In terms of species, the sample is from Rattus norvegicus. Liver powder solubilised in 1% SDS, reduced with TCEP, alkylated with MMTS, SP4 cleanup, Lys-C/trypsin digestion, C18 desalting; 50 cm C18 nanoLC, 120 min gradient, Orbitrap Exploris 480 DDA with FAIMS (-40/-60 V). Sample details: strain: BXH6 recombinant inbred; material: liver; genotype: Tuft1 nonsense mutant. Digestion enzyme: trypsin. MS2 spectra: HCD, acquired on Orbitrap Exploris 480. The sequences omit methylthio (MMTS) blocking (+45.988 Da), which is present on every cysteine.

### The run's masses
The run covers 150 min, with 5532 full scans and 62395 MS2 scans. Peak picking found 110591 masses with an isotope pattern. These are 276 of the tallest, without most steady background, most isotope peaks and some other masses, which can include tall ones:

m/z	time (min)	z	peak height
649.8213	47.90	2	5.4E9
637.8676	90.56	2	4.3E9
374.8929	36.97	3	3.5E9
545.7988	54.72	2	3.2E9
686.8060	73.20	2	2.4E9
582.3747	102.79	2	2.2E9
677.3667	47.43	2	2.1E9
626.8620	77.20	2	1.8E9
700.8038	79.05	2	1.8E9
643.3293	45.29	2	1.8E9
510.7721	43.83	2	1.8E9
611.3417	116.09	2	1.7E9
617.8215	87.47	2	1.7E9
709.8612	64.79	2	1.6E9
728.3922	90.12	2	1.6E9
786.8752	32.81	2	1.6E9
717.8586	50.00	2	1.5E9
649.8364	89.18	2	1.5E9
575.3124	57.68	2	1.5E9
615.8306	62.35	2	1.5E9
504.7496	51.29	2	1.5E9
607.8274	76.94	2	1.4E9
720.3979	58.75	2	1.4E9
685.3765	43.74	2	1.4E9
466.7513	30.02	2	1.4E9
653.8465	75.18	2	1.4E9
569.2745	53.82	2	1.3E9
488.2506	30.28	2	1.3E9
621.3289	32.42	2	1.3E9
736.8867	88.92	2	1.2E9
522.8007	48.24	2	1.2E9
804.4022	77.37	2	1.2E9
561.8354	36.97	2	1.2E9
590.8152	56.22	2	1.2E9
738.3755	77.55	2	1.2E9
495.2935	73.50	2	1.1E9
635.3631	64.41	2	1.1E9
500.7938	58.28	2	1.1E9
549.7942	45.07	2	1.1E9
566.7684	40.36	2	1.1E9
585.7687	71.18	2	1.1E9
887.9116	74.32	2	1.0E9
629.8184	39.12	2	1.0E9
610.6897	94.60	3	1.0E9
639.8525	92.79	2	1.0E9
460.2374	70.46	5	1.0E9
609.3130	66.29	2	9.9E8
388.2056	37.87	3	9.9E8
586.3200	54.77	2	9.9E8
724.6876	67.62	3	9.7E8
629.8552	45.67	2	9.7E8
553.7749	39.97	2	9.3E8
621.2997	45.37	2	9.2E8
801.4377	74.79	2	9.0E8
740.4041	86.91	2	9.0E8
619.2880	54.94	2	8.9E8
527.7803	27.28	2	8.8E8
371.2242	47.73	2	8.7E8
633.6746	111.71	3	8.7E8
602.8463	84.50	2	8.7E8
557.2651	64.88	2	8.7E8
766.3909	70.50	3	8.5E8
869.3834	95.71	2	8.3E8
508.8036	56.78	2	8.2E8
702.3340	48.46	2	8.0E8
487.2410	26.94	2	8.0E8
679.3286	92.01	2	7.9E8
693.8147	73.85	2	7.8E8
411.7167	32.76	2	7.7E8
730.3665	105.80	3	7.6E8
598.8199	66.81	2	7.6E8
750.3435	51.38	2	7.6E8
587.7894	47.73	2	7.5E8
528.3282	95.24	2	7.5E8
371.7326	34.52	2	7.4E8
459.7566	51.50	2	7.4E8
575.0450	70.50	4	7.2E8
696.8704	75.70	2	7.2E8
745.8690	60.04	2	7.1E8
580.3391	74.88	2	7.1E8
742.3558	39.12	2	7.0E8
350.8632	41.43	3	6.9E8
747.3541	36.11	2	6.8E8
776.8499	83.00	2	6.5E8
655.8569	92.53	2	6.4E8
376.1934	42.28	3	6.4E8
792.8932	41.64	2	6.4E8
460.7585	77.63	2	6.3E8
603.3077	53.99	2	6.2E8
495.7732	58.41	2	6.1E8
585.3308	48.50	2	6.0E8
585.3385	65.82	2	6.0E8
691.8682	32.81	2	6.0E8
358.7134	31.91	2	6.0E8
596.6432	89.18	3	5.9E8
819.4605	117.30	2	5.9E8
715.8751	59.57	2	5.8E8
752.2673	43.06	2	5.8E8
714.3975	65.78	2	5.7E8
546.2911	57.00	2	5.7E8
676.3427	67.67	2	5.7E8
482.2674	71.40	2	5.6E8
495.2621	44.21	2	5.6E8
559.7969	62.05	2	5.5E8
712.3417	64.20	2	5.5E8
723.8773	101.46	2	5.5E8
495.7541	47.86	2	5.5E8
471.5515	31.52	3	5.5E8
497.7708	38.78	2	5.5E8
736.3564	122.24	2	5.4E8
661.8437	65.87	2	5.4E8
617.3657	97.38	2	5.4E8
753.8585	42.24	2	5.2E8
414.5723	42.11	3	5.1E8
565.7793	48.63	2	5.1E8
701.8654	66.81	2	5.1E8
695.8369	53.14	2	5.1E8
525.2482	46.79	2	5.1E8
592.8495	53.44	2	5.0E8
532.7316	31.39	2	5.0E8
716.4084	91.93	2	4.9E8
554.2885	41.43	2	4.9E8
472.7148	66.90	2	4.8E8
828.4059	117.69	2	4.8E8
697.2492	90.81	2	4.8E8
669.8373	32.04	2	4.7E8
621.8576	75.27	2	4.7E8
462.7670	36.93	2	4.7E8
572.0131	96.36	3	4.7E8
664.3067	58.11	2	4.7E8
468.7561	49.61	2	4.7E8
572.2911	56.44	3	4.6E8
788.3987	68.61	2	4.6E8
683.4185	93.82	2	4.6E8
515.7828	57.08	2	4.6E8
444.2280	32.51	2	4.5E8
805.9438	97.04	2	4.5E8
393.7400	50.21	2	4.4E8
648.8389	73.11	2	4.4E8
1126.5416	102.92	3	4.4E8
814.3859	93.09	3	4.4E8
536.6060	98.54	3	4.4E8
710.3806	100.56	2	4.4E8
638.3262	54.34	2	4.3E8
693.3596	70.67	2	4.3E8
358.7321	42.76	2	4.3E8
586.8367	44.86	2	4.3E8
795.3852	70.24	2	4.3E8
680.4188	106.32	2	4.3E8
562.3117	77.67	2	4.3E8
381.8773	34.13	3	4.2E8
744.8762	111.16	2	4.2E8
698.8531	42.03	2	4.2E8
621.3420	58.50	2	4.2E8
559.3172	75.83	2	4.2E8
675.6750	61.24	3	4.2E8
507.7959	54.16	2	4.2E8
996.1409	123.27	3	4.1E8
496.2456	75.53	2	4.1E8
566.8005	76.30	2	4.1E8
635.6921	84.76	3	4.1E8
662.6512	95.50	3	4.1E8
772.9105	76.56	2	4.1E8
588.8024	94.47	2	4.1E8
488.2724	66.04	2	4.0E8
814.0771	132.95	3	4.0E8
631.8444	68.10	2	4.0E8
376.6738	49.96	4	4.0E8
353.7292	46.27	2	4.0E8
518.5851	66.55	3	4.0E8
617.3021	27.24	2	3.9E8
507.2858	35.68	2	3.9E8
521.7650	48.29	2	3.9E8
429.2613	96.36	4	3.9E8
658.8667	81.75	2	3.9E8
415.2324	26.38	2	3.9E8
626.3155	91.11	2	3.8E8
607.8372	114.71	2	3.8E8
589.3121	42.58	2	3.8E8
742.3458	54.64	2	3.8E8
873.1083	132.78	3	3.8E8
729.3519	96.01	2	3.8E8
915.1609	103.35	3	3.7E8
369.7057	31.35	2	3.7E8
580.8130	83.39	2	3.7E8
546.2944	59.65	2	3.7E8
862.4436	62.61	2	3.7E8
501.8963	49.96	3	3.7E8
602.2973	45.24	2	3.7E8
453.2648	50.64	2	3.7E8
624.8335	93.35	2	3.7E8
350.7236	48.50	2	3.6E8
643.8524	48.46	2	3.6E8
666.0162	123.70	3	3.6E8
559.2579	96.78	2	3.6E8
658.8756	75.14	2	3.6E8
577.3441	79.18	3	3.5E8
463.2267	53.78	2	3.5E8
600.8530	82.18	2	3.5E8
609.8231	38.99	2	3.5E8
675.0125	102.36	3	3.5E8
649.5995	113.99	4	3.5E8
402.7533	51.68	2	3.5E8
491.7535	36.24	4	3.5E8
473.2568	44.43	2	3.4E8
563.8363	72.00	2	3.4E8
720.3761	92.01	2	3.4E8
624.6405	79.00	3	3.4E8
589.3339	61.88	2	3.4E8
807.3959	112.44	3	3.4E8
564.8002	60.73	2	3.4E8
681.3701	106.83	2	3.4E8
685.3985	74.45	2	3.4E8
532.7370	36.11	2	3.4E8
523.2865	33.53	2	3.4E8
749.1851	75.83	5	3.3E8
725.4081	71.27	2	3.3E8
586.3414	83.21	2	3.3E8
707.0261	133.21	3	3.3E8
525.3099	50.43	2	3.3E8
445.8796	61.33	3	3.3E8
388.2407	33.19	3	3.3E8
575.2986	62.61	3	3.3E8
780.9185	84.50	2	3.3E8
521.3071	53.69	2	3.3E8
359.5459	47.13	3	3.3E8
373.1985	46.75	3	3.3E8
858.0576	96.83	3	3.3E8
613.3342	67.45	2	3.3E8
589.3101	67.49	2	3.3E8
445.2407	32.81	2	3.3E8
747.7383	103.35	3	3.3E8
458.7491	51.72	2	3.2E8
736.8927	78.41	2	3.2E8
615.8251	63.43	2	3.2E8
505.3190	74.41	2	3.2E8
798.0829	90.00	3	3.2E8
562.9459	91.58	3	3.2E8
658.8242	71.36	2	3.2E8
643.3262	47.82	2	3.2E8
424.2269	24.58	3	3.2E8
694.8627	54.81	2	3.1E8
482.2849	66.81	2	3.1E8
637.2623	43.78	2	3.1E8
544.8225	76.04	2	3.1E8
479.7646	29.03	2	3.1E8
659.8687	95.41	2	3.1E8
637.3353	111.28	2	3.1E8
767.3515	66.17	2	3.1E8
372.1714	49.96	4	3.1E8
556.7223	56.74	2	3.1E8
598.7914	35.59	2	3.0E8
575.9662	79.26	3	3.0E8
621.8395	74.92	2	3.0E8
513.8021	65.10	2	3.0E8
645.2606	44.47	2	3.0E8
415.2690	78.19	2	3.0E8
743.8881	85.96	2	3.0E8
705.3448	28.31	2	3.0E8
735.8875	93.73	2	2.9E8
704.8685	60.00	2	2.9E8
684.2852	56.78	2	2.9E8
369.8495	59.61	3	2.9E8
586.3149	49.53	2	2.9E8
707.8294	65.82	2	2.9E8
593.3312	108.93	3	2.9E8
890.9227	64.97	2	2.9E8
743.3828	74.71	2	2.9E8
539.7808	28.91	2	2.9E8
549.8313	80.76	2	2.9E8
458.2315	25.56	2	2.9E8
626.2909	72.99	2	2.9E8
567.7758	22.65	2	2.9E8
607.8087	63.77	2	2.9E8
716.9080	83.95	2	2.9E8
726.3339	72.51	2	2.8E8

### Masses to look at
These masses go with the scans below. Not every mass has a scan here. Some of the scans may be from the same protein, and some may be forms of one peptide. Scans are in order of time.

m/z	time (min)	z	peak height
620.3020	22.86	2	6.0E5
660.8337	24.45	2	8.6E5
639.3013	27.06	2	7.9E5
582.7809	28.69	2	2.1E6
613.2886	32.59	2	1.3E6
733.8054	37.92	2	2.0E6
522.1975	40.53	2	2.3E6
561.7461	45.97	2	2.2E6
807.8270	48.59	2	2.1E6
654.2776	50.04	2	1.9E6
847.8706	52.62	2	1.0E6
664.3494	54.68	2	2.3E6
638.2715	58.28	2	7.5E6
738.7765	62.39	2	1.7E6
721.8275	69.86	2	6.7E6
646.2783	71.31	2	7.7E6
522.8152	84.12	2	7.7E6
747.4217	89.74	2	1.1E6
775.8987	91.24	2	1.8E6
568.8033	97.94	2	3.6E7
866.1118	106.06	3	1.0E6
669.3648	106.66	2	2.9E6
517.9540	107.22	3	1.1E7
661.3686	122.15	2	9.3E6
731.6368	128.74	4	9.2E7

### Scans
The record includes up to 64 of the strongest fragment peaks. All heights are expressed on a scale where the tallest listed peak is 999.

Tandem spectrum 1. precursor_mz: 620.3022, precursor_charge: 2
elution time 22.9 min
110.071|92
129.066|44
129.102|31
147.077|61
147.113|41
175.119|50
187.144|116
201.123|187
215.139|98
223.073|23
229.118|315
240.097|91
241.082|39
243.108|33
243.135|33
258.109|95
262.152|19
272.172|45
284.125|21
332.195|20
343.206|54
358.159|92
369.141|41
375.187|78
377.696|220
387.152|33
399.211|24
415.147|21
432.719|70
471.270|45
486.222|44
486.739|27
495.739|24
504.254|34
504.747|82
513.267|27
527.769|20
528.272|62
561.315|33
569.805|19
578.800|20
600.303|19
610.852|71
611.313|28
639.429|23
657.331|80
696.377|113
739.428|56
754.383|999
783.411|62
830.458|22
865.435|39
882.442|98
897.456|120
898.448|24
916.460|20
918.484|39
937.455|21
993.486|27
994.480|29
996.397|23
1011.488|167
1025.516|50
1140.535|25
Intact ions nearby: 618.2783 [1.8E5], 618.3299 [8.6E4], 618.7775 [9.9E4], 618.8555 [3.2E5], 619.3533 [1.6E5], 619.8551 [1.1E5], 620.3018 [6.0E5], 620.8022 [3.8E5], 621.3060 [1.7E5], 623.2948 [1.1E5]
Possible peptides: {"VEEQPGEQAPR": "high, 99%"}
Explained peaks: 175.119 [y1], 201.123 [a2], 229.118 [b2], 240.097 [internal EQ-H2O], 258.109 [internal EQ], 272.172 [y2], 284.125 [internal PGE], 343.206 [y3], 358.159 [b3], 369.141 [internal EEQ-H2O], 377.696 [y7^2], 387.152 [internal EEQ], 432.719 [y8-H2O^2], 471.270 [y4], 486.222 [b4], 600.303 [y5], 657.331 [y6], 754.383 [y7], 882.442 [y8], 993.486 [y9-H2O], 1011.488 [y9], 1140.535 [y10]

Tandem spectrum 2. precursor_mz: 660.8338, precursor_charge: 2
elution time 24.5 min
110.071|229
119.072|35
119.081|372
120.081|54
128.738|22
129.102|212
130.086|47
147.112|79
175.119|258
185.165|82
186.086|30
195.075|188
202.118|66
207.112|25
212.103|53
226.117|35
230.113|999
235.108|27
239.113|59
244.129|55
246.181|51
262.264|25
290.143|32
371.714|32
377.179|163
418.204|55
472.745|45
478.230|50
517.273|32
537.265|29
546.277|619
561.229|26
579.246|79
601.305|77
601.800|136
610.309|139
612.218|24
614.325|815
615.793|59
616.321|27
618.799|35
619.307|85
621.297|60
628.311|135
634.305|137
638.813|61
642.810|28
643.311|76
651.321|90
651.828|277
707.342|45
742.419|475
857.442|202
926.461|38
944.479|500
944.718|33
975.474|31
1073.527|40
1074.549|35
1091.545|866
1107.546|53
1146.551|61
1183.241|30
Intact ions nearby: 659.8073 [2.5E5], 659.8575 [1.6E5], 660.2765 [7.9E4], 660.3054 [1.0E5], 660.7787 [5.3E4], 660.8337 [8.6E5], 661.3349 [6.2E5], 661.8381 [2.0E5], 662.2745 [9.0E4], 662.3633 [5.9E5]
Possible peptides: {"TQFSDKPVQDR": "high, 99%"}
Explained peaks: 120.081 [imm. F], 175.119 [y1], 202.118 [a2], 207.112 [internal FS-CO], 212.103 [b2-H2O], 230.113 [b2], 235.108 [internal FS], 244.129 [internal DK], 290.143 [y2], 371.714 [y6^2], 377.179 [b3], 418.204 [y3], 472.745 [y8^2], 478.230 [internal FSDK], 517.273 [y4], 537.265 [y9-H2O^2], 546.277 [y9^2], 561.229 [b5-H2O], 579.246 [b5], 601.305 [y10-H2O^2], 601.800 [y10-NH3^2], 610.309 [y10^2], 614.325 [y5], 651.828 [prec-H2O^2], 707.342 [b6], 742.419 [y6], 857.442 [y7], 926.461 [y8-H2O], 944.479 [y8], 1073.527 [y9-H2O], 1091.545 [y9], 1146.551 [b10]

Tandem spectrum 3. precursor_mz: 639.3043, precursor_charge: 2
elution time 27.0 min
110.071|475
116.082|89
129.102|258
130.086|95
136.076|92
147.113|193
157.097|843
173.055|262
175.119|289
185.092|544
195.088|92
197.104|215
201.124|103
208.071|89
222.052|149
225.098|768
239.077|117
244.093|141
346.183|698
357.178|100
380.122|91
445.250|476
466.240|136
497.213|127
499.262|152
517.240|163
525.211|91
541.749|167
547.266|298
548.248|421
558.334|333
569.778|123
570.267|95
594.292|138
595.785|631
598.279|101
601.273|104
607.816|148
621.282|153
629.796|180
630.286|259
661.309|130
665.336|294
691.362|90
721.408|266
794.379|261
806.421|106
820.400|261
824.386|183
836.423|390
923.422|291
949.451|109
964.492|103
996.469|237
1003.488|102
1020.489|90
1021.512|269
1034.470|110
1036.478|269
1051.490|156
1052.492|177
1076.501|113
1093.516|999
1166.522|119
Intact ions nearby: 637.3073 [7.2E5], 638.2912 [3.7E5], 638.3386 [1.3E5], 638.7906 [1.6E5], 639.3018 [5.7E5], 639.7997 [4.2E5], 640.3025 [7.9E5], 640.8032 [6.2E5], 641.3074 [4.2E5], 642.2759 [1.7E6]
Possible peptides: {"SPPTAYNSPTDK": "high, 99%"}
Explained peaks: 129.102 [y1-H2O], 130.086 [y1-NH3], 136.076 [imm. Y], 147.113 [y1], 157.097 [a2], 185.092 [b2], 547.266 [y5], 595.785 [y11^2], 630.286 [prec-H2O^2], 661.309 [y6], 824.386 [y7], 996.469 [y9], 1076.501 [y10-NH3], 1093.516 [y10]
Another precursor seems to contribute: DGASEEETNLSK [z=2] - 173.055 [b2], 244.093 [b3], 691.362 [y6], 820.400 [y7], 949.451 [y8], 1036.478 [y9]

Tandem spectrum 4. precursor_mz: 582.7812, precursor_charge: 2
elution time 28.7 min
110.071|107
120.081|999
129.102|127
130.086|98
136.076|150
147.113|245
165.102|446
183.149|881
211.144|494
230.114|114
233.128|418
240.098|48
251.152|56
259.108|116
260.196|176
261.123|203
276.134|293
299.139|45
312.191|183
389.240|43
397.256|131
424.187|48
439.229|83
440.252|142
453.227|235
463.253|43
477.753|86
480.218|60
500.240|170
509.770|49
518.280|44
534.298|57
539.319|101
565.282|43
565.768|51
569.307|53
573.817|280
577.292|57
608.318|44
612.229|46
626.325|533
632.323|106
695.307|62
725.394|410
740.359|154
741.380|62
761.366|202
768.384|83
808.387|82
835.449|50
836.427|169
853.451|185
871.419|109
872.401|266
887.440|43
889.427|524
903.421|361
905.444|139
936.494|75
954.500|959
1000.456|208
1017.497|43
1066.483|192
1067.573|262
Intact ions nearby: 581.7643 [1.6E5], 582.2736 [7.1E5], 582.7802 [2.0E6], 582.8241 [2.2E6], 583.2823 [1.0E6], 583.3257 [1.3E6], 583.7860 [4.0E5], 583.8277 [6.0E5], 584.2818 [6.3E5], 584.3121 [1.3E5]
Possible peptides: {"FQQENEELK": "high, 99%"}
Explained peaks: 120.081 [imm. F], 129.102 [y1-H2O], 130.086 [y1-NH3], 147.113 [y1], 259.108 [b2-NH3], 260.196 [y2], 276.134 [b2], 389.240 [y3], 500.240 [y8-H2O^2], 518.280 [y4], 632.323 [y5], 761.366 [y6], 871.419 [y7-H2O], 872.401 [y7-NH3], 889.427 [y7]

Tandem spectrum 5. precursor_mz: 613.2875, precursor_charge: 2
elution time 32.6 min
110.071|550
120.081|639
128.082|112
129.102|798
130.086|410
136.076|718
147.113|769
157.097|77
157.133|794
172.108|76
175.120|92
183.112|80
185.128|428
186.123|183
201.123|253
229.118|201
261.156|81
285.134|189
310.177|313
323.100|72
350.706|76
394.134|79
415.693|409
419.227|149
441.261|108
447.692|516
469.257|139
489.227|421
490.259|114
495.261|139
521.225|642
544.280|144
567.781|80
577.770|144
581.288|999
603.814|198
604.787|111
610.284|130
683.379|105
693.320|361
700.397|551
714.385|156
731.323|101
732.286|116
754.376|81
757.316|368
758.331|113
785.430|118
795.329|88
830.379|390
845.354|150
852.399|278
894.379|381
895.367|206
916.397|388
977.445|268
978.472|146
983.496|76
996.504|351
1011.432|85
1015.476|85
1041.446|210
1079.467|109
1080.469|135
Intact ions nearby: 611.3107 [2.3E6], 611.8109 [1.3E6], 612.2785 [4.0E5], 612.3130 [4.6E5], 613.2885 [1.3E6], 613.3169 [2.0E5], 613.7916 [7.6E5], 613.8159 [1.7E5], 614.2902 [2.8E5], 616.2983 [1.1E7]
Possible peptides: {"ALFHM(ox)DNAYK": "high, 99%"}
Explained peaks: 110.071 [imm. H], 120.081 [imm. F], 129.102 [y1-H2O], 130.086 [y1-NH3], 136.076 [imm. Y], 147.113 [y1], 157.133 [a2], 185.128 [b2], 285.134 [internal FH], 310.177 [y2], 415.693 [y7-CH4SO^2], 441.261 [a4], 447.692 [y7^2], 469.257 [b4], 489.227 [y8-CH4SO^2], 495.261 [y4], 521.225 [y8^2], 577.770 [y9^2], 581.288 [prec-CH4SO^2], 610.284 [y5], 693.320 [y6-CH4SO], 731.323 [b6], 757.316 [y6], 830.379 [y7-CH4SO], 845.354 [b7], 852.399 [b8-CH4SO], 894.379 [y7], 916.397 [b8], 977.445 [y8-CH4SO], 1041.446 [y8], 1079.467 [b9], 1080.469 [b9+i]

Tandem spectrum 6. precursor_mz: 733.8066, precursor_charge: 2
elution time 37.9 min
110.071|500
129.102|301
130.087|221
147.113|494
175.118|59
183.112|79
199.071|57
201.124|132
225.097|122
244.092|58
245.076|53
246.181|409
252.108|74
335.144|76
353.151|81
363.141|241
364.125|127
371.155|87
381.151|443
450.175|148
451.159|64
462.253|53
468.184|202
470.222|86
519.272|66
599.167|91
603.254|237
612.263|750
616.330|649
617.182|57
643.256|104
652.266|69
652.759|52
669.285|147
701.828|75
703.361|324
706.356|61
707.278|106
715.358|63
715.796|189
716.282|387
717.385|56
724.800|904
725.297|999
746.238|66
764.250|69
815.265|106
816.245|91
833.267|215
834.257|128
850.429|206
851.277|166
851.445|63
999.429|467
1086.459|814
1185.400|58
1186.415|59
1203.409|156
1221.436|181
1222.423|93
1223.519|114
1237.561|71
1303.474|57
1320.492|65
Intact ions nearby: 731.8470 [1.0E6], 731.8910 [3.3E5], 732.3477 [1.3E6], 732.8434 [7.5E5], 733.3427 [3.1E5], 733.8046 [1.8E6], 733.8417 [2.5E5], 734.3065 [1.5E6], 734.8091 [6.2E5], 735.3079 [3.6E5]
Possible peptides: {"ENHSCFSPGSEVK": "high, 99%"}
Explained peaks: 110.071 [imm. H], 129.102 [y1-H2O], 130.087 [y1-NH3], 147.113 [y1], 225.097 [internal HS], 244.092 [b2], 246.181 [y2], 252.108 [internal NH], 363.141 [b3-H2O], 364.125 [b3-NH3], 371.155 [internal PGSE], 381.151 [b3], 450.175 [b4-H2O], 451.159 [b4-NH3], 462.253 [y4], 468.184 [b4], 470.222 [internal PGSEV], 519.272 [y5], 599.167 [b5-H2O], 603.254 [y11-H2O^2], 612.263 [y11^2], 616.330 [y6], 617.182 [b5], 669.285 [y12^2], 703.361 [y7], 724.800 [prec-H2O^2], 725.297 [prec-NH3^2], 746.238 [b6-H2O], 764.250 [b6], 833.267 [b7-H2O], 834.257 [b7-NH3], 850.429 [y8], 851.277 [b7], 999.429 [y9], 1086.459 [y10], 1203.409 [b11-H2O], 1221.436 [b11], 1223.519 [y11], 1303.474 [b12-NH3], 1320.492 [b12]

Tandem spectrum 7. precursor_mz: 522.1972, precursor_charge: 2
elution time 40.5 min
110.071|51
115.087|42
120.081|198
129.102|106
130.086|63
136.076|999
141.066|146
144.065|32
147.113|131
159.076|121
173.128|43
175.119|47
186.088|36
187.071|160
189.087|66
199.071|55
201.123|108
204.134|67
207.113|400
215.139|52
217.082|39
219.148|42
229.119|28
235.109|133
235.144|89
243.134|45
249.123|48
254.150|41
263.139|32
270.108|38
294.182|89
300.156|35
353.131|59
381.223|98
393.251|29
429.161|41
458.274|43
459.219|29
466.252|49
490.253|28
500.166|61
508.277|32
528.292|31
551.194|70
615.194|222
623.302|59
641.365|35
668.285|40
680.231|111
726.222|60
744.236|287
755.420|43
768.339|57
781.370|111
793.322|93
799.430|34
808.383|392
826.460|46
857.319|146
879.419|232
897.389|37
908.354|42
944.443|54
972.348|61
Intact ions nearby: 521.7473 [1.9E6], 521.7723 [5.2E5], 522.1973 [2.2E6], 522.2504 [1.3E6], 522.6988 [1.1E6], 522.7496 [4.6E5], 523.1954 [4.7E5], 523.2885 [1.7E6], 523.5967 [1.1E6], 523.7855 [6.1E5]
Possible peptides: {"ADLEDM(ox)CGK": "high, 99%"}
Explained peaks: 129.102 [y1-H2O], 130.086 [y1-NH3], 147.113 [y1], 159.076 [a2], 187.071 [b2], 204.134 [y2], 300.156 [b3], 353.131 [y3], 429.161 [y7^2], 500.166 [y4], 551.194 [y5-CH4SO], 615.194 [y5], 726.222 [y6-H2O], 744.236 [y6], 793.322 [y7-CH4SO], 857.319 [y7], 908.354 [y8-CH4SO], 972.348 [y8]
Another precursor seems to contribute: YAGQDDVFK [z=2] - 235.109 [b2], 294.182 [y2], 393.251 [y3], 508.277 [y4], 623.302 [y5], 808.383 [y7], 879.419 [y8]

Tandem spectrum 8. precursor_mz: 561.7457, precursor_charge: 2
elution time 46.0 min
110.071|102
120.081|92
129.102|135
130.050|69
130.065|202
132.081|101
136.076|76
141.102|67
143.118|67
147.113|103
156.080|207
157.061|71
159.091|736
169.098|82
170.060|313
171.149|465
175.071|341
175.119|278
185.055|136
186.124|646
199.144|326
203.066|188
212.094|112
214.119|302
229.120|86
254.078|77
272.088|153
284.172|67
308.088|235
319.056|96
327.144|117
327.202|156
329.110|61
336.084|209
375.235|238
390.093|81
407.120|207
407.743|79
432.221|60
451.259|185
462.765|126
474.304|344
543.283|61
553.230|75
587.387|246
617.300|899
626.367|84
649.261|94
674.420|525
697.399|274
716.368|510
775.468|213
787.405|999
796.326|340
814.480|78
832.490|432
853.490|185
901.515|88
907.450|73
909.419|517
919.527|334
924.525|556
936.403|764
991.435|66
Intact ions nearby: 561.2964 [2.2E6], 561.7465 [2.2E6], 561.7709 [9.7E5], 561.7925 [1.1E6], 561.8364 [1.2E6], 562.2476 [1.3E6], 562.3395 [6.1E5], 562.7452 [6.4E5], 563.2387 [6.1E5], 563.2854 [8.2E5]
Possible peptides: {"WCAVGQQER": "high, 99%"}
Explained peaks: 159.091 [imm. W], 175.119 [y1], 308.088 [a2], 336.084 [b2], 407.120 [b3], 432.221 [y3], 553.230 [prec-NH3^2], 617.300 [y5], 716.368 [y6], 787.405 [y7], 936.403 [y8]
Another precursor seems to contribute: VVAGVASALAHK [z=2] - 147.113 [y1], 199.144 [b2], 284.172 [y2], 327.202 [b4], 697.399 [y7], 853.490 [y9], 924.525 [y10]

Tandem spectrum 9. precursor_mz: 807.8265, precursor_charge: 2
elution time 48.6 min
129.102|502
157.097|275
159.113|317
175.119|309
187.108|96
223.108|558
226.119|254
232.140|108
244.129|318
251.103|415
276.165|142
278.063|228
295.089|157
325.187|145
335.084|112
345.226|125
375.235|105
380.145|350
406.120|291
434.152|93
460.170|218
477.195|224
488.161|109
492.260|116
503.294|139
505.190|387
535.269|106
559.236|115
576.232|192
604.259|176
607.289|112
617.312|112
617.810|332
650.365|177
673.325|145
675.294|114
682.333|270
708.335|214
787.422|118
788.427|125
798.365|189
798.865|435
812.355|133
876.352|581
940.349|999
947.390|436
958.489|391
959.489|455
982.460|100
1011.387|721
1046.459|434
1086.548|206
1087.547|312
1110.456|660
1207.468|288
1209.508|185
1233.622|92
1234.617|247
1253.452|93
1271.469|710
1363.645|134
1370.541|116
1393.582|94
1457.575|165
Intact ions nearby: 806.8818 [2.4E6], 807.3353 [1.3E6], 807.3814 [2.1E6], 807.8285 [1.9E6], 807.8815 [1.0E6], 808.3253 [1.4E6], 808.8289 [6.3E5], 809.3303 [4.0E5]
Possible peptides: {"AGCQVVAPSDM(ox)M(ox)DGR": "high, 99%"}
Explained peaks: 175.119 [y1], 232.140 [y2], 278.063 [b3], 335.084 [internal GCQ], 406.120 [b4], 434.152 [internal GCQV], 477.195 [a5], 488.161 [b5-NH3], 505.190 [b5], 604.259 [b6], 675.294 [b7], 876.352 [y8-CH4SO], 940.349 [y8], 947.390 [y9-CH4SO], 1011.387 [y9], 1046.459 [y10-CH4SO], 1110.456 [y10]
Another precursor seems to contribute: SYEFQGNHFQVTR [z=2] - 251.103 [b2], 276.165 [y2], 375.235 [y3], 380.145 [b3], 503.294 [y4], 650.365 [y5], 787.422 [y6], 958.489 [y8], 1086.548 [y9]

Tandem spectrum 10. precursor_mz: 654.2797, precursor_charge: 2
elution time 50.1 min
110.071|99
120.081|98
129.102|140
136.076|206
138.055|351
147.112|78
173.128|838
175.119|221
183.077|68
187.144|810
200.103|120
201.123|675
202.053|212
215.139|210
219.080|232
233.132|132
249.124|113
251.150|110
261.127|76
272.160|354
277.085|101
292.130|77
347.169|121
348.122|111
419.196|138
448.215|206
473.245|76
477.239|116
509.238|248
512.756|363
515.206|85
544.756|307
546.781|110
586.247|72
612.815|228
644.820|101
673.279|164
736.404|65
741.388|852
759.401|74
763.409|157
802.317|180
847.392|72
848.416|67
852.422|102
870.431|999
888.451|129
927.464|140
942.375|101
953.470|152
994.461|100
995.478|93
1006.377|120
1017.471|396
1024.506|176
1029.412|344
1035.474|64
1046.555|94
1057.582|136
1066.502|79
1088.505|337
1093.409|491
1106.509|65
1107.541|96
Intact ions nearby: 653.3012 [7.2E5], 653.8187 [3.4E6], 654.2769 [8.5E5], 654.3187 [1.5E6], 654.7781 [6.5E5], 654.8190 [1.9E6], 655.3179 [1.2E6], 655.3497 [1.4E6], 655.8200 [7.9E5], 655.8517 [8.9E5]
Possible peptides: {"TLSGM(ox)ESYCVR": "high, 99%"}
Explained peaks: 136.076 [imm. Y], 175.119 [y1], 187.144 [a2], 215.139 [b2], 586.247 [y4], 673.279 [y5], 802.317 [y6], 942.375 [y8-CH4SO], 1006.377 [y8], 1029.412 [y9-CH4SO], 1093.409 [y9]

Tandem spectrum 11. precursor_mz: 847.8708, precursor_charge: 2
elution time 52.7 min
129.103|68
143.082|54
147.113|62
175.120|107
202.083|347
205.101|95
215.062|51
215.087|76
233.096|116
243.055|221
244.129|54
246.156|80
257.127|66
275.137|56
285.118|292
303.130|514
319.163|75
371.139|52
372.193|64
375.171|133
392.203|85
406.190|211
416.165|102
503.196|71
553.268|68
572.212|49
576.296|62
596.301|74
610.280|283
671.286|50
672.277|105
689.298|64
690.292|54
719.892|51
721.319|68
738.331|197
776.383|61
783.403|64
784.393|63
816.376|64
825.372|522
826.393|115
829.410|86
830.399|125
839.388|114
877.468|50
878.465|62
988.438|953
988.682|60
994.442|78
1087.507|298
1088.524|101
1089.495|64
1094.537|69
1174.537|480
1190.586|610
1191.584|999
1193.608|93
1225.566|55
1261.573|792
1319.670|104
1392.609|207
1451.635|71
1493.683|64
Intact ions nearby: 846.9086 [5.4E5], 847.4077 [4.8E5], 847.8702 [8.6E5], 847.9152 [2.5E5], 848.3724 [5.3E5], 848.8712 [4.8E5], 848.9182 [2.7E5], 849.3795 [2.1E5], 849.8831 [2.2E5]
Possible peptides: {"SNTMSSVYSQGFSGDK": "high, 99%"}
Explained peaks: 129.103 [y1-H2O], 147.113 [y1], 202.083 [b2], 205.101 [internal TM-CO], 215.087 [internal TM-H2O], 233.096 [internal TM], 244.129 [y2-H2O], 275.137 [a3], 285.118 [b3-H2O], 303.130 [b3], 319.163 [y3], 406.190 [y4], 416.165 [b4-H2O], 503.196 [b5-H2O], 553.268 [y5], 610.280 [y6], 689.298 [b7-H2O], 721.319 [y7-NH3], 825.372 [y8], 988.438 [y9], 1087.507 [y10], 1174.537 [y11], 1261.573 [y12], 1392.609 [y13]

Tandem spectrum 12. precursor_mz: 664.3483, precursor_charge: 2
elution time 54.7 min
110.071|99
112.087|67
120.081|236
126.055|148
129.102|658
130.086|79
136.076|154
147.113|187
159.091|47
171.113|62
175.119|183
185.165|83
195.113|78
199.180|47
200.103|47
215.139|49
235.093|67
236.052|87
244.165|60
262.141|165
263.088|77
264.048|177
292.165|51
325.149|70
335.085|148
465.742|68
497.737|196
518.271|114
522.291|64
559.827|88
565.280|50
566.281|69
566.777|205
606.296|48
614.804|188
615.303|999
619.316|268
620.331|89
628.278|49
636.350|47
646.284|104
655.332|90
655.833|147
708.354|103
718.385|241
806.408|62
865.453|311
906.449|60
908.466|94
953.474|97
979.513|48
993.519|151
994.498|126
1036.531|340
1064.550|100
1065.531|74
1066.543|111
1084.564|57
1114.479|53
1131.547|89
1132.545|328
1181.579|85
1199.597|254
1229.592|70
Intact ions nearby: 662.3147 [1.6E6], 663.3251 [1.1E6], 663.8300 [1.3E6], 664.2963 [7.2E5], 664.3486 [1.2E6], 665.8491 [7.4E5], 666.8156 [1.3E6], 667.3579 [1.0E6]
Possible peptides: {"KYGASIGEFIDK": "high, 99%"}
Explained peaks: 120.081 [imm. F], 129.102 [y1-H2O], 130.086 [y1-NH3], 136.076 [imm. Y], 147.113 [y1], 262.141 [y2], 292.165 [b2], 522.291 [y4], 620.331 [b6], 655.332 [prec-H2O^2], 655.833 [prec-NH3^2], 708.354 [y6], 806.408 [b8], 908.466 [y8], 953.474 [b9], 979.513 [y9], 1036.531 [y10], 1066.543 [b10], 1181.579 [b11], 1199.597 [y11]

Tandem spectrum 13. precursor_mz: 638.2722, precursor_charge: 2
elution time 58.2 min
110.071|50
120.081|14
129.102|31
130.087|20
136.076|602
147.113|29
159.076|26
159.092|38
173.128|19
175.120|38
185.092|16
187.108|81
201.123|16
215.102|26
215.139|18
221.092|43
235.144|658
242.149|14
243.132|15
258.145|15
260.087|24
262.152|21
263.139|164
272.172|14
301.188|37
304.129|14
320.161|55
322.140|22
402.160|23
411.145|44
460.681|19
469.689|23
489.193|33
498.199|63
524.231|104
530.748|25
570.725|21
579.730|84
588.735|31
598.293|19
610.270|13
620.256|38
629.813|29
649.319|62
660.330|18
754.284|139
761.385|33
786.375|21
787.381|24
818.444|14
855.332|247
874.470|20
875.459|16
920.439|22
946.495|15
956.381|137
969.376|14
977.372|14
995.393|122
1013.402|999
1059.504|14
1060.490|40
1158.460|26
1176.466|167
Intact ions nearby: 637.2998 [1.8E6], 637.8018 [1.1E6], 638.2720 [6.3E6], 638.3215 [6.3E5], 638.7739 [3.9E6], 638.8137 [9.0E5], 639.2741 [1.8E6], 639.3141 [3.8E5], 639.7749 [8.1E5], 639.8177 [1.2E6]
Possible peptides: {"VYGTTDDLCSR": "high, 99%"}
Explained peaks: 136.076 [imm. Y], 159.076 [internal GT], 175.120 [y1], 221.092 [internal YG], 235.144 [a2], 262.152 [y2], 263.139 [b2], 304.129 [internal YGT-H2O], 320.161 [b3], 322.140 [internal YGT], 411.145 [y3], 469.689 [y8-H2O^2], 498.199 [y9-H2O^2], 524.231 [y4], 579.730 [y10-H2O^2], 588.735 [y10^2], 754.284 [y6], 855.332 [y7], 956.381 [y8], 995.393 [y9-H2O], 1013.402 [y9], 1158.460 [y10-H2O], 1176.466 [y10]

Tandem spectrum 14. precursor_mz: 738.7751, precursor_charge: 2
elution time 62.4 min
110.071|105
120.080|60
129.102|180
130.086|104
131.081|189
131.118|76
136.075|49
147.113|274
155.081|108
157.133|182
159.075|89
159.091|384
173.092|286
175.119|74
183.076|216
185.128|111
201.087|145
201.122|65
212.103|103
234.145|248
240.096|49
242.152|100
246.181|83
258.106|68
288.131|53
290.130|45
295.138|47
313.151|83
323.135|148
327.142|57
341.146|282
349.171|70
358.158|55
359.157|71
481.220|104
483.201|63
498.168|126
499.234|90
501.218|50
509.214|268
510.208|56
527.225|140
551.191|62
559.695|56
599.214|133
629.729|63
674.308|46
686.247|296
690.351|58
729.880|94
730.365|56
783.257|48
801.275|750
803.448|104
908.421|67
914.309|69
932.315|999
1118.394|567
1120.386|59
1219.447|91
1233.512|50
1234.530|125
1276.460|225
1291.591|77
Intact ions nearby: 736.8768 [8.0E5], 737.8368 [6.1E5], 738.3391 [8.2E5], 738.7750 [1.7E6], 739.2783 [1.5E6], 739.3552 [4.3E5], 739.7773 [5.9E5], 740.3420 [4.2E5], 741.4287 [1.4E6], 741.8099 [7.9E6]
Possible peptides: {"EAGTWMDSTCDSK": "high, 99%"}
Explained peaks: 129.102 [y1-H2O], 130.086 [y1-NH3], 131.081 [internal GT-CO], 147.113 [y1], 159.075 [internal GT], 159.091 [imm. W], 173.092 [a2], 183.076 [b2-H2O], 201.087 [b2], 234.145 [y2], 240.096 [b3-H2O], 258.106 [b3], 341.146 [b4-H2O], 349.171 [y3], 359.157 [b4], 498.168 [y4], 527.225 [b5-H2O], 551.191 [y9-NH3^2], 559.695 [y9^2], 599.214 [y5], 629.729 [y11-H2O^2], 686.247 [y6], 783.257 [y7-H2O], 801.275 [y7], 914.309 [y8-H2O], 932.315 [y8], 1118.394 [y9], 1219.447 [y10], 1276.460 [y11]

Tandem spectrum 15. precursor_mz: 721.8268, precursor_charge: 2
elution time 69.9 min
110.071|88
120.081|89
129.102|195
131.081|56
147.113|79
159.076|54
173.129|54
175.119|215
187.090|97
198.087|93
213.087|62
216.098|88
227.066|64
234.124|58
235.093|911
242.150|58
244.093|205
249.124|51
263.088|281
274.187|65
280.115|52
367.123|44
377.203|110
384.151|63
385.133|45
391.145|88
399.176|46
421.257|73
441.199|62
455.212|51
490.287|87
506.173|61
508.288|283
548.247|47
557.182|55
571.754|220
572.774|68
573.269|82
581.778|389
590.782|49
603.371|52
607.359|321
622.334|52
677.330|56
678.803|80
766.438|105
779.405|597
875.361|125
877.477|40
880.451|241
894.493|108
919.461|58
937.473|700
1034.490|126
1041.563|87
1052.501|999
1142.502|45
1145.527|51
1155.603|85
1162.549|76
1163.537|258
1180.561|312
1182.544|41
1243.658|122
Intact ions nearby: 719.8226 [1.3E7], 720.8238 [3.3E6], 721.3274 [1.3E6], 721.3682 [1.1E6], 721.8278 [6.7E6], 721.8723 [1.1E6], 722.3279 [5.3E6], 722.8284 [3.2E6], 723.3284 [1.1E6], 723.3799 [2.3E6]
Possible peptides: {"CLQDGTGDVSFVR": "high, 99%"}
Explained peaks: 120.081 [imm. F], 131.081 [internal GT-CO], 159.076 [internal GT], 175.119 [y1], 198.087 [internal GTG-H2O], 216.098 [internal GTG], 235.093 [a2], 242.150 [internal LQ], 244.093 [internal QD], 263.088 [b2], 274.187 [y2], 391.145 [b3], 421.257 [y3], 506.173 [b4], 508.288 [y4], 581.778 [y11-H2O^2], 590.782 [y11^2], 607.359 [y5], 779.405 [y7], 880.451 [y8], 919.461 [y9-H2O], 937.473 [y9], 1034.490 [y10-H2O], 1052.501 [y10], 1162.549 [y11-H2O], 1163.537 [y11-NH3], 1180.561 [y11]

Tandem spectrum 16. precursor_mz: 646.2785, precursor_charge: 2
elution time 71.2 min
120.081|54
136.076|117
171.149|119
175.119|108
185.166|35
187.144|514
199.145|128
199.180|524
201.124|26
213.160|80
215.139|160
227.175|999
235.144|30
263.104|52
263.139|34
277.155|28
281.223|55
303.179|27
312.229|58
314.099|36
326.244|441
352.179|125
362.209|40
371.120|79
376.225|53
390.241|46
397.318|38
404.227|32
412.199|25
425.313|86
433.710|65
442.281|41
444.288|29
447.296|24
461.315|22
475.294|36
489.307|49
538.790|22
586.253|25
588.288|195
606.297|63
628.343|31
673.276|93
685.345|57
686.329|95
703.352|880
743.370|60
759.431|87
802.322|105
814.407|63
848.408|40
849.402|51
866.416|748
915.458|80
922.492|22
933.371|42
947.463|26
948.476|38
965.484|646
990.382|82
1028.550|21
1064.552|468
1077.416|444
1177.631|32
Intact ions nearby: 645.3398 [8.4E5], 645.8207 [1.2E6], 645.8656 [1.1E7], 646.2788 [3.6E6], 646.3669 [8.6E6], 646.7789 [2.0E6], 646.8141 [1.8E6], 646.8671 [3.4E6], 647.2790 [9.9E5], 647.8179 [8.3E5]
Compared with scan 10, the neutral mass is about 16.00 Da lighter. Recurring here: scan 10's b2, y1, y4, y5 and y6. Shifted by that mass: that scan's y8 to 990.382, y9 to 1077.416.
Possible peptides: {"TLSGMESYCVR": "high, 99%"}
Explained peaks: 136.076 [imm. Y], 175.119 [y1], 187.144 [a2], 215.139 [b2], 586.253 [y4], 673.276 [y5], 802.322 [y6], 933.371 [y7], 990.382 [y8], 1077.416 [y9]

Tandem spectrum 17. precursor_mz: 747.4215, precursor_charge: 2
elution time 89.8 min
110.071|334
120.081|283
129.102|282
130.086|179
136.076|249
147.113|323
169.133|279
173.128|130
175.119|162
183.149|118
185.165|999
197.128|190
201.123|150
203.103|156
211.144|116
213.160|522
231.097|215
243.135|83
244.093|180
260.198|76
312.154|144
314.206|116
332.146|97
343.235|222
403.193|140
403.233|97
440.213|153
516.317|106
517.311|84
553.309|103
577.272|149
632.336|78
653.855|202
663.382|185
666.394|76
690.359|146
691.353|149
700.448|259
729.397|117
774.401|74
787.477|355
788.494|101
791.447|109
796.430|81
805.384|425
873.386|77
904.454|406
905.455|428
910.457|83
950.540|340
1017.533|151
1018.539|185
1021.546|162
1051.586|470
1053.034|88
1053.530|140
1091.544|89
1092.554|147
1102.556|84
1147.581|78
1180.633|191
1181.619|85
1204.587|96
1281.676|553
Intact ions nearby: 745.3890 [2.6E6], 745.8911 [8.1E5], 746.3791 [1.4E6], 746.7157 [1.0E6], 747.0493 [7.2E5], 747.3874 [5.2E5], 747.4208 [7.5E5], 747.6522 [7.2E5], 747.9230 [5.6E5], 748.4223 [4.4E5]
Possible peptides: {"LVTETYSPVMLIK": "high, 99%"}
Explained peaks: 129.102 [y1-H2O], 130.086 [y1-NH3], 136.076 [imm. Y], 147.113 [y1], 185.165 [a2], 213.160 [b2], 260.198 [y2], 314.206 [b3], 332.146 [internal TET], 632.336 [y11-H2O^2], 700.448 [y6], 787.477 [y7], 950.540 [y8], 1051.586 [y9], 1180.633 [y10], 1281.676 [y11]

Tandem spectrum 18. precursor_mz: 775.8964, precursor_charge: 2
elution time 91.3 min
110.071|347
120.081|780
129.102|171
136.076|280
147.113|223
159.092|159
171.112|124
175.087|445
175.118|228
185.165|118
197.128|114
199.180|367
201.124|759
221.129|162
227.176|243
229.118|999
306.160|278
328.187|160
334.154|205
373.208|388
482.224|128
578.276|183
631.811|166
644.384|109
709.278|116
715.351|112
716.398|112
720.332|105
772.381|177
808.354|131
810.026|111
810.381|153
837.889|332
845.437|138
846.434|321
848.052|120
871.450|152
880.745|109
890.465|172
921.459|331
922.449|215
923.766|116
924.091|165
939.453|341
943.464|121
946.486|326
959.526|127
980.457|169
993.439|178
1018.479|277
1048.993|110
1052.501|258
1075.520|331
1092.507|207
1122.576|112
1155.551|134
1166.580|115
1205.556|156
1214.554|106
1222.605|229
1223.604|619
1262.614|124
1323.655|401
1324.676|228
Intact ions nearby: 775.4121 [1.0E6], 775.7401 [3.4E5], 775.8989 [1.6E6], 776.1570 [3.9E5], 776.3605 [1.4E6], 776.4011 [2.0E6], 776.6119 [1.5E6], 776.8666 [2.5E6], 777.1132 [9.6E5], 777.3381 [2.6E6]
Possible peptides: {"DLVGNIEQNEHAVI": "fairly high, 90%"}
Explained peaks: 110.071 [imm. H], 201.124 [a2], 229.118 [b2], 328.187 [b3], 482.224 [b5-NH3], 939.453 [y8], 1166.580 [y10], 1223.604 [y11]

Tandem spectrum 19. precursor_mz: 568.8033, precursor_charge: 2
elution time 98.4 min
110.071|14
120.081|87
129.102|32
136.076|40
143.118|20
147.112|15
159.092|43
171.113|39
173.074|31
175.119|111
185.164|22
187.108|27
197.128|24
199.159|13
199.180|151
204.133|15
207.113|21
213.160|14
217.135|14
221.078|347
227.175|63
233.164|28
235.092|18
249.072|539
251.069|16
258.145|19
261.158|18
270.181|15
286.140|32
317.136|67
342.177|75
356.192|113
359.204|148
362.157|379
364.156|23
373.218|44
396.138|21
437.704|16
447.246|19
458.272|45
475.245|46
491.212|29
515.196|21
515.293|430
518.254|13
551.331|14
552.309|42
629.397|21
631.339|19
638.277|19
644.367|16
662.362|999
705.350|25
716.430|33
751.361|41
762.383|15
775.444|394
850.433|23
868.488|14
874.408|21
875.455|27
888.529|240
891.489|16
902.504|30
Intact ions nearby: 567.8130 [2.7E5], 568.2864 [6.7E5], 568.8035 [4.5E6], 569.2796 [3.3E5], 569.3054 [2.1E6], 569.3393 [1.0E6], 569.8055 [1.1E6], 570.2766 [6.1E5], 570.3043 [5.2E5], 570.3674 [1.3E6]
Possible peptides: {"CVLIFGVPSR": "high, 99%"}
Explained peaks: 120.081 [imm. F], 175.119 [y1], 185.164 [internal VL-CO], 197.128 [internal VP], 199.180 [internal LI-CO], 213.160 [internal VL], 221.078 [a2], 227.175 [internal LI], 233.164 [internal IF-CO], 249.072 [b2], 261.158 [internal IF], 342.177 [y3-NH3], 359.204 [y3], 362.157 [b3], 447.246 [a4], 458.272 [y4], 475.245 [b4], 515.293 [y5], 662.362 [y6], 775.444 [y7], 875.455 [b8], 888.529 [y8]

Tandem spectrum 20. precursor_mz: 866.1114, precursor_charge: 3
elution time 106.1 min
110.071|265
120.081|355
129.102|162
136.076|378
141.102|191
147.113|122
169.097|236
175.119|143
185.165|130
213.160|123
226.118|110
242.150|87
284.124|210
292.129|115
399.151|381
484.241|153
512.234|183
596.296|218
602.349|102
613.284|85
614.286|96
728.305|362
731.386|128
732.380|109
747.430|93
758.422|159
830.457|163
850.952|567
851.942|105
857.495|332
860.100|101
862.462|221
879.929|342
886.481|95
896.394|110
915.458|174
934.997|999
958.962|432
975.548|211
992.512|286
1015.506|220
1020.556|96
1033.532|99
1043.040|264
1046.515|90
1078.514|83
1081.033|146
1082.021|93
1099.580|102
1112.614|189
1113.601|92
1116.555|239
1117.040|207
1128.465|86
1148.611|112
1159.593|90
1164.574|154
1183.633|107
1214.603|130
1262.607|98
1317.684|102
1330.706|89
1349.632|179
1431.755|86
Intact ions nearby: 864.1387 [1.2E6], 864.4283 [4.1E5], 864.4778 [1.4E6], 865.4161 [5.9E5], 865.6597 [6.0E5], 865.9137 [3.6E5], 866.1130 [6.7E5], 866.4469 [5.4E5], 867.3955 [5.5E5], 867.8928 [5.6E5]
Possible peptides: {"HPELPLAVYQVSGEFAM(ox)LWHGAK": "fairly high, 90%"}
Explained peaks: 110.071 [imm. H], 120.081 [imm. F], 129.102 [y1-H2O], 136.076 [imm. Y], 147.113 [y1], 758.422 [b7], 857.495 [b8], 860.100 [prec-H2O^3], 1020.556 [b9], 1148.611 [b10], 1262.607 [y11], 1317.684 [b12-NH3], 1349.632 [y12]

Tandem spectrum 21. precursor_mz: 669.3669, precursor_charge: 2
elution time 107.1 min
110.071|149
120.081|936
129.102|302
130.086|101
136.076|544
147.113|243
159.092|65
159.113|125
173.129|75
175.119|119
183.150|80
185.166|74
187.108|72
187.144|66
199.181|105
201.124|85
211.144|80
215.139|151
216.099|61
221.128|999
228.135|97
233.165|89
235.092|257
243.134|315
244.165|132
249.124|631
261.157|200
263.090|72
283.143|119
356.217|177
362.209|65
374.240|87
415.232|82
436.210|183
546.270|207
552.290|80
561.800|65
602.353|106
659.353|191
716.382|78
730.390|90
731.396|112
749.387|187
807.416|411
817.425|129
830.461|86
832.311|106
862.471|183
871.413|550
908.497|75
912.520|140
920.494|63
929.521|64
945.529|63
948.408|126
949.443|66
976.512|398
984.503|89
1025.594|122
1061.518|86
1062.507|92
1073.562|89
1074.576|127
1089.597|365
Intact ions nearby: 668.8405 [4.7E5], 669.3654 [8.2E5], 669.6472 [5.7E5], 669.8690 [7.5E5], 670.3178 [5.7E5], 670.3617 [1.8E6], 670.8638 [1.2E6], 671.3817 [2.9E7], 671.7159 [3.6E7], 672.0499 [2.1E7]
Possible peptides: {"TFLNLM(ox)DLLNK": "fairly high, 90%"}
Explained peaks: 120.081 [imm. F], 129.102 [y1-H2O], 130.086 [y1-NH3], 147.113 [y1], 221.128 [a2], 249.124 [b2], 261.157 [y2], 362.209 [b3], 374.240 [y3], 602.353 [y5], 749.387 [y6], 862.471 [y7], 912.520 [y8-CH4SO], 976.512 [y8], 1025.594 [y9-CH4SO], 1089.597 [y9]

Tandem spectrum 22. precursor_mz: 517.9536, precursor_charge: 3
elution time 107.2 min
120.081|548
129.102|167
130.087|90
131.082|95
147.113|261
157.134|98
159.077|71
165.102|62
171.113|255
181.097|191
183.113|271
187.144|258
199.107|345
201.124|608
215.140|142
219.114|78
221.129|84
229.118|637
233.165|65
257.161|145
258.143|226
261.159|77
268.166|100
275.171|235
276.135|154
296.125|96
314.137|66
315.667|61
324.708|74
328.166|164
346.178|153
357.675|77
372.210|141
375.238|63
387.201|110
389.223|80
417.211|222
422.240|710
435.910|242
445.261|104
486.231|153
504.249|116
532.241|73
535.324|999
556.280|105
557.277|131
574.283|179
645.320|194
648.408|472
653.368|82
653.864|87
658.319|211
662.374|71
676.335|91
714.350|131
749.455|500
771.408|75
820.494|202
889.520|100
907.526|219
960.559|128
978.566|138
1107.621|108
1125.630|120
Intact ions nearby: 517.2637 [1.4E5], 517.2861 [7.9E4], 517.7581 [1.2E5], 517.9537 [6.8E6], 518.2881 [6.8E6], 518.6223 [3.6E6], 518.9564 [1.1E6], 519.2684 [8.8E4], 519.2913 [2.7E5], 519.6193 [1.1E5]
Possible peptides: {"LDPTFASATLLFQK": "high, 99%"}
Explained peaks: 120.081 [imm. F], 129.102 [y1-H2O], 130.087 [y1-NH3], 131.082 [internal AS-CO], 147.113 [y1], 159.077 [internal AS], 171.113 [internal PT-CO], 181.097 [internal PT-H2O], 187.144 [internal TL-CO], 199.107 [internal PT], 201.124 [a2], 215.140 [internal TL], 219.114 [internal FA], 229.118 [b2], 233.165 [internal LF-CO], 257.161 [y2-H2O], 258.143 [y2-NH3], 261.159 [internal LF], 268.166 [y4^2], 275.171 [y2], 276.135 [internal FQ], 296.125 [internal DPT-H2O], 314.137 [internal DPT], 324.708 [y5^2], 328.166 [internal PTF-H2O], 346.178 [internal PTF], 417.211 [internal PTFA], 422.240 [y3], 445.261 [y8-H2O^2], 504.249 [internal PTFAS], 535.324 [y4], 556.280 [b5-H2O], 574.283 [b5], 645.320 [b6], 648.408 [y5], 653.368 [y12-H2O^2], 653.864 [y12-H2O^2+i], 662.374 [y12^2], 714.350 [b7-H2O], 749.455 [y6], 820.494 [y7], 889.520 [y8-H2O], 907.526 [y8], 960.559 [y9-H2O], 978.566 [y9], 1107.621 [y10-H2O], 1125.630 [y10]

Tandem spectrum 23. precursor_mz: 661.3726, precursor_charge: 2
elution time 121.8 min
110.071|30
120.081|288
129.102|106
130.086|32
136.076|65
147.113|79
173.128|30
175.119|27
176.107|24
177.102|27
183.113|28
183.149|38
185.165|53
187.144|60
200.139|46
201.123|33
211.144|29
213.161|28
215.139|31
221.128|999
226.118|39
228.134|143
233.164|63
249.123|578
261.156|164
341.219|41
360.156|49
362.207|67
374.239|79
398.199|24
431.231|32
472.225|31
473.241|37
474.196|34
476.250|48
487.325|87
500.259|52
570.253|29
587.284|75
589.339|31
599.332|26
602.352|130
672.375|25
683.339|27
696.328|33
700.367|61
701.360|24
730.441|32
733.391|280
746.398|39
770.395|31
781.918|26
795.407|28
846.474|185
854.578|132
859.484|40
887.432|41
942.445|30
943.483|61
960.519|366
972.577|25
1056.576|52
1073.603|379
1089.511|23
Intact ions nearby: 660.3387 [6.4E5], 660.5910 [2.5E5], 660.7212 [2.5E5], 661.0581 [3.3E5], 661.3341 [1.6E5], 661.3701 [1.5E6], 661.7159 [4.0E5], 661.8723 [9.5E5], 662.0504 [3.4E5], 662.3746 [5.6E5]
Against scan 21, the neutral mass is about 15.99 Da lighter. Shared peaks include that scan's b2, b3, y1, y2, y3 and y5. Moved by the same mass: scan 21's y6 to 733.391, y7 to 846.474, y8 to 960.519, y9 to 1073.603.
Possible peptides: {"TFLNLMDLLNK": "fairly high, 90%"}
Explained peaks: 120.081 [imm. F], 129.102 [y1-H2O], 130.086 [y1-NH3], 147.113 [y1], 200.139 [internal LN-CO], 221.128 [a2], 228.134 [internal LN], 249.123 [b2], 261.156 [y2], 341.219 [internal LNL], 360.156 [internal LMD], 362.207 [b3], 374.239 [y3], 473.241 [internal LMDL], 476.250 [b4], 487.325 [y4], 589.339 [b5], 602.352 [y5], 733.391 [y6], 846.474 [y7], 943.483 [y8-NH3], 960.519 [y8], 1056.576 [y9-NH3], 1073.603 [y9]

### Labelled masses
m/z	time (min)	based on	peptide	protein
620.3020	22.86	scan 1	VEEQPGEQAPR	Hdgfl2
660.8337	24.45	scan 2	TQFSDKPVQDR	Chid1
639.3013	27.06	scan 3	SPPTAYNSPTDK	Tmem209
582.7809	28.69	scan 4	FQQENEELK	Mtus1
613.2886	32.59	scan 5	ALFHM(ox)DNAYK	Xdh
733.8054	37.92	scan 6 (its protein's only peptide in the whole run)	ENHSCFSPGSEVK	Lgals2 (rests on one peptide)
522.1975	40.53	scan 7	ADLEDM(ox)CGK	Xdh
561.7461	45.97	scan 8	WCAVGQQER	Inhca
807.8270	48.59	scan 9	AGCQVVAPSDM(ox)M(ox)DGR	Alad
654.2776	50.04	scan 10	TLSGM(ox)ESYCVR	Cct4
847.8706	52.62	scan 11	SNTMSSVYSQGFSGDK	Itga2b
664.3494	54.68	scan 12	KYGASIGEFIDK	Atp5pb
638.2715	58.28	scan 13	VYGTTDDLCSR	Mrc1
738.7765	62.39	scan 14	EAGTWMDSTCDSK	Mrc1
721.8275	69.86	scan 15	CLQDGTGDVSFVR	Inhca
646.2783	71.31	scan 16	TLSGMESYCVR	Cct4
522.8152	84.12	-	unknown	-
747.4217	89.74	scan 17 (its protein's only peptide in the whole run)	LVTETYSPVMLIK	Xpnpep2 (rests on one peptide)
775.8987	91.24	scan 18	DLVGNIEQNEHAVI	Mrc1
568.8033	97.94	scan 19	CVLIFGVPSR	Alad
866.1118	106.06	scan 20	HPELPLAVYQVSGEFAM(ox)LWHGAK	Alad
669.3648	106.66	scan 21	TFLNLM(ox)DLLNK	Cyp2c23
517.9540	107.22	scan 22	LDPTFASATLLFQK	Xdh
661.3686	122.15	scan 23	TFLNLMDLLNK	Cyp2c23
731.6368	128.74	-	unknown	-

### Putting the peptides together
- Scans 5, 7 and 22: 3 peptides of Xanthine dehydrogenase/oxidase (Xdh, P22985). These scans cover residues 529-551 and 881-890 of its 1331 residues.
- Scans 8 and 15: 2 peptides of Inhibitor of carbonic anhydrase (Inhca, A0ABK0LXQ3). These scans cover residues 321-333 and 465-473 of its 808 residues.
- Scans 9, 19 and 20: 3 peptides of Delta-aminolevulinic acid dehydratase (Alad, P06214). These scans cover residues 75-84, 160-174 and 268-290 of its 330 residues.
- Scans 13, 14 and 18: 3 peptides of Macrophage mannose receptor 1 (Mrc1, D3ZD31). These scans cover residues 148-158, 1068-1080 and 1450-1463 of its 1463 residues.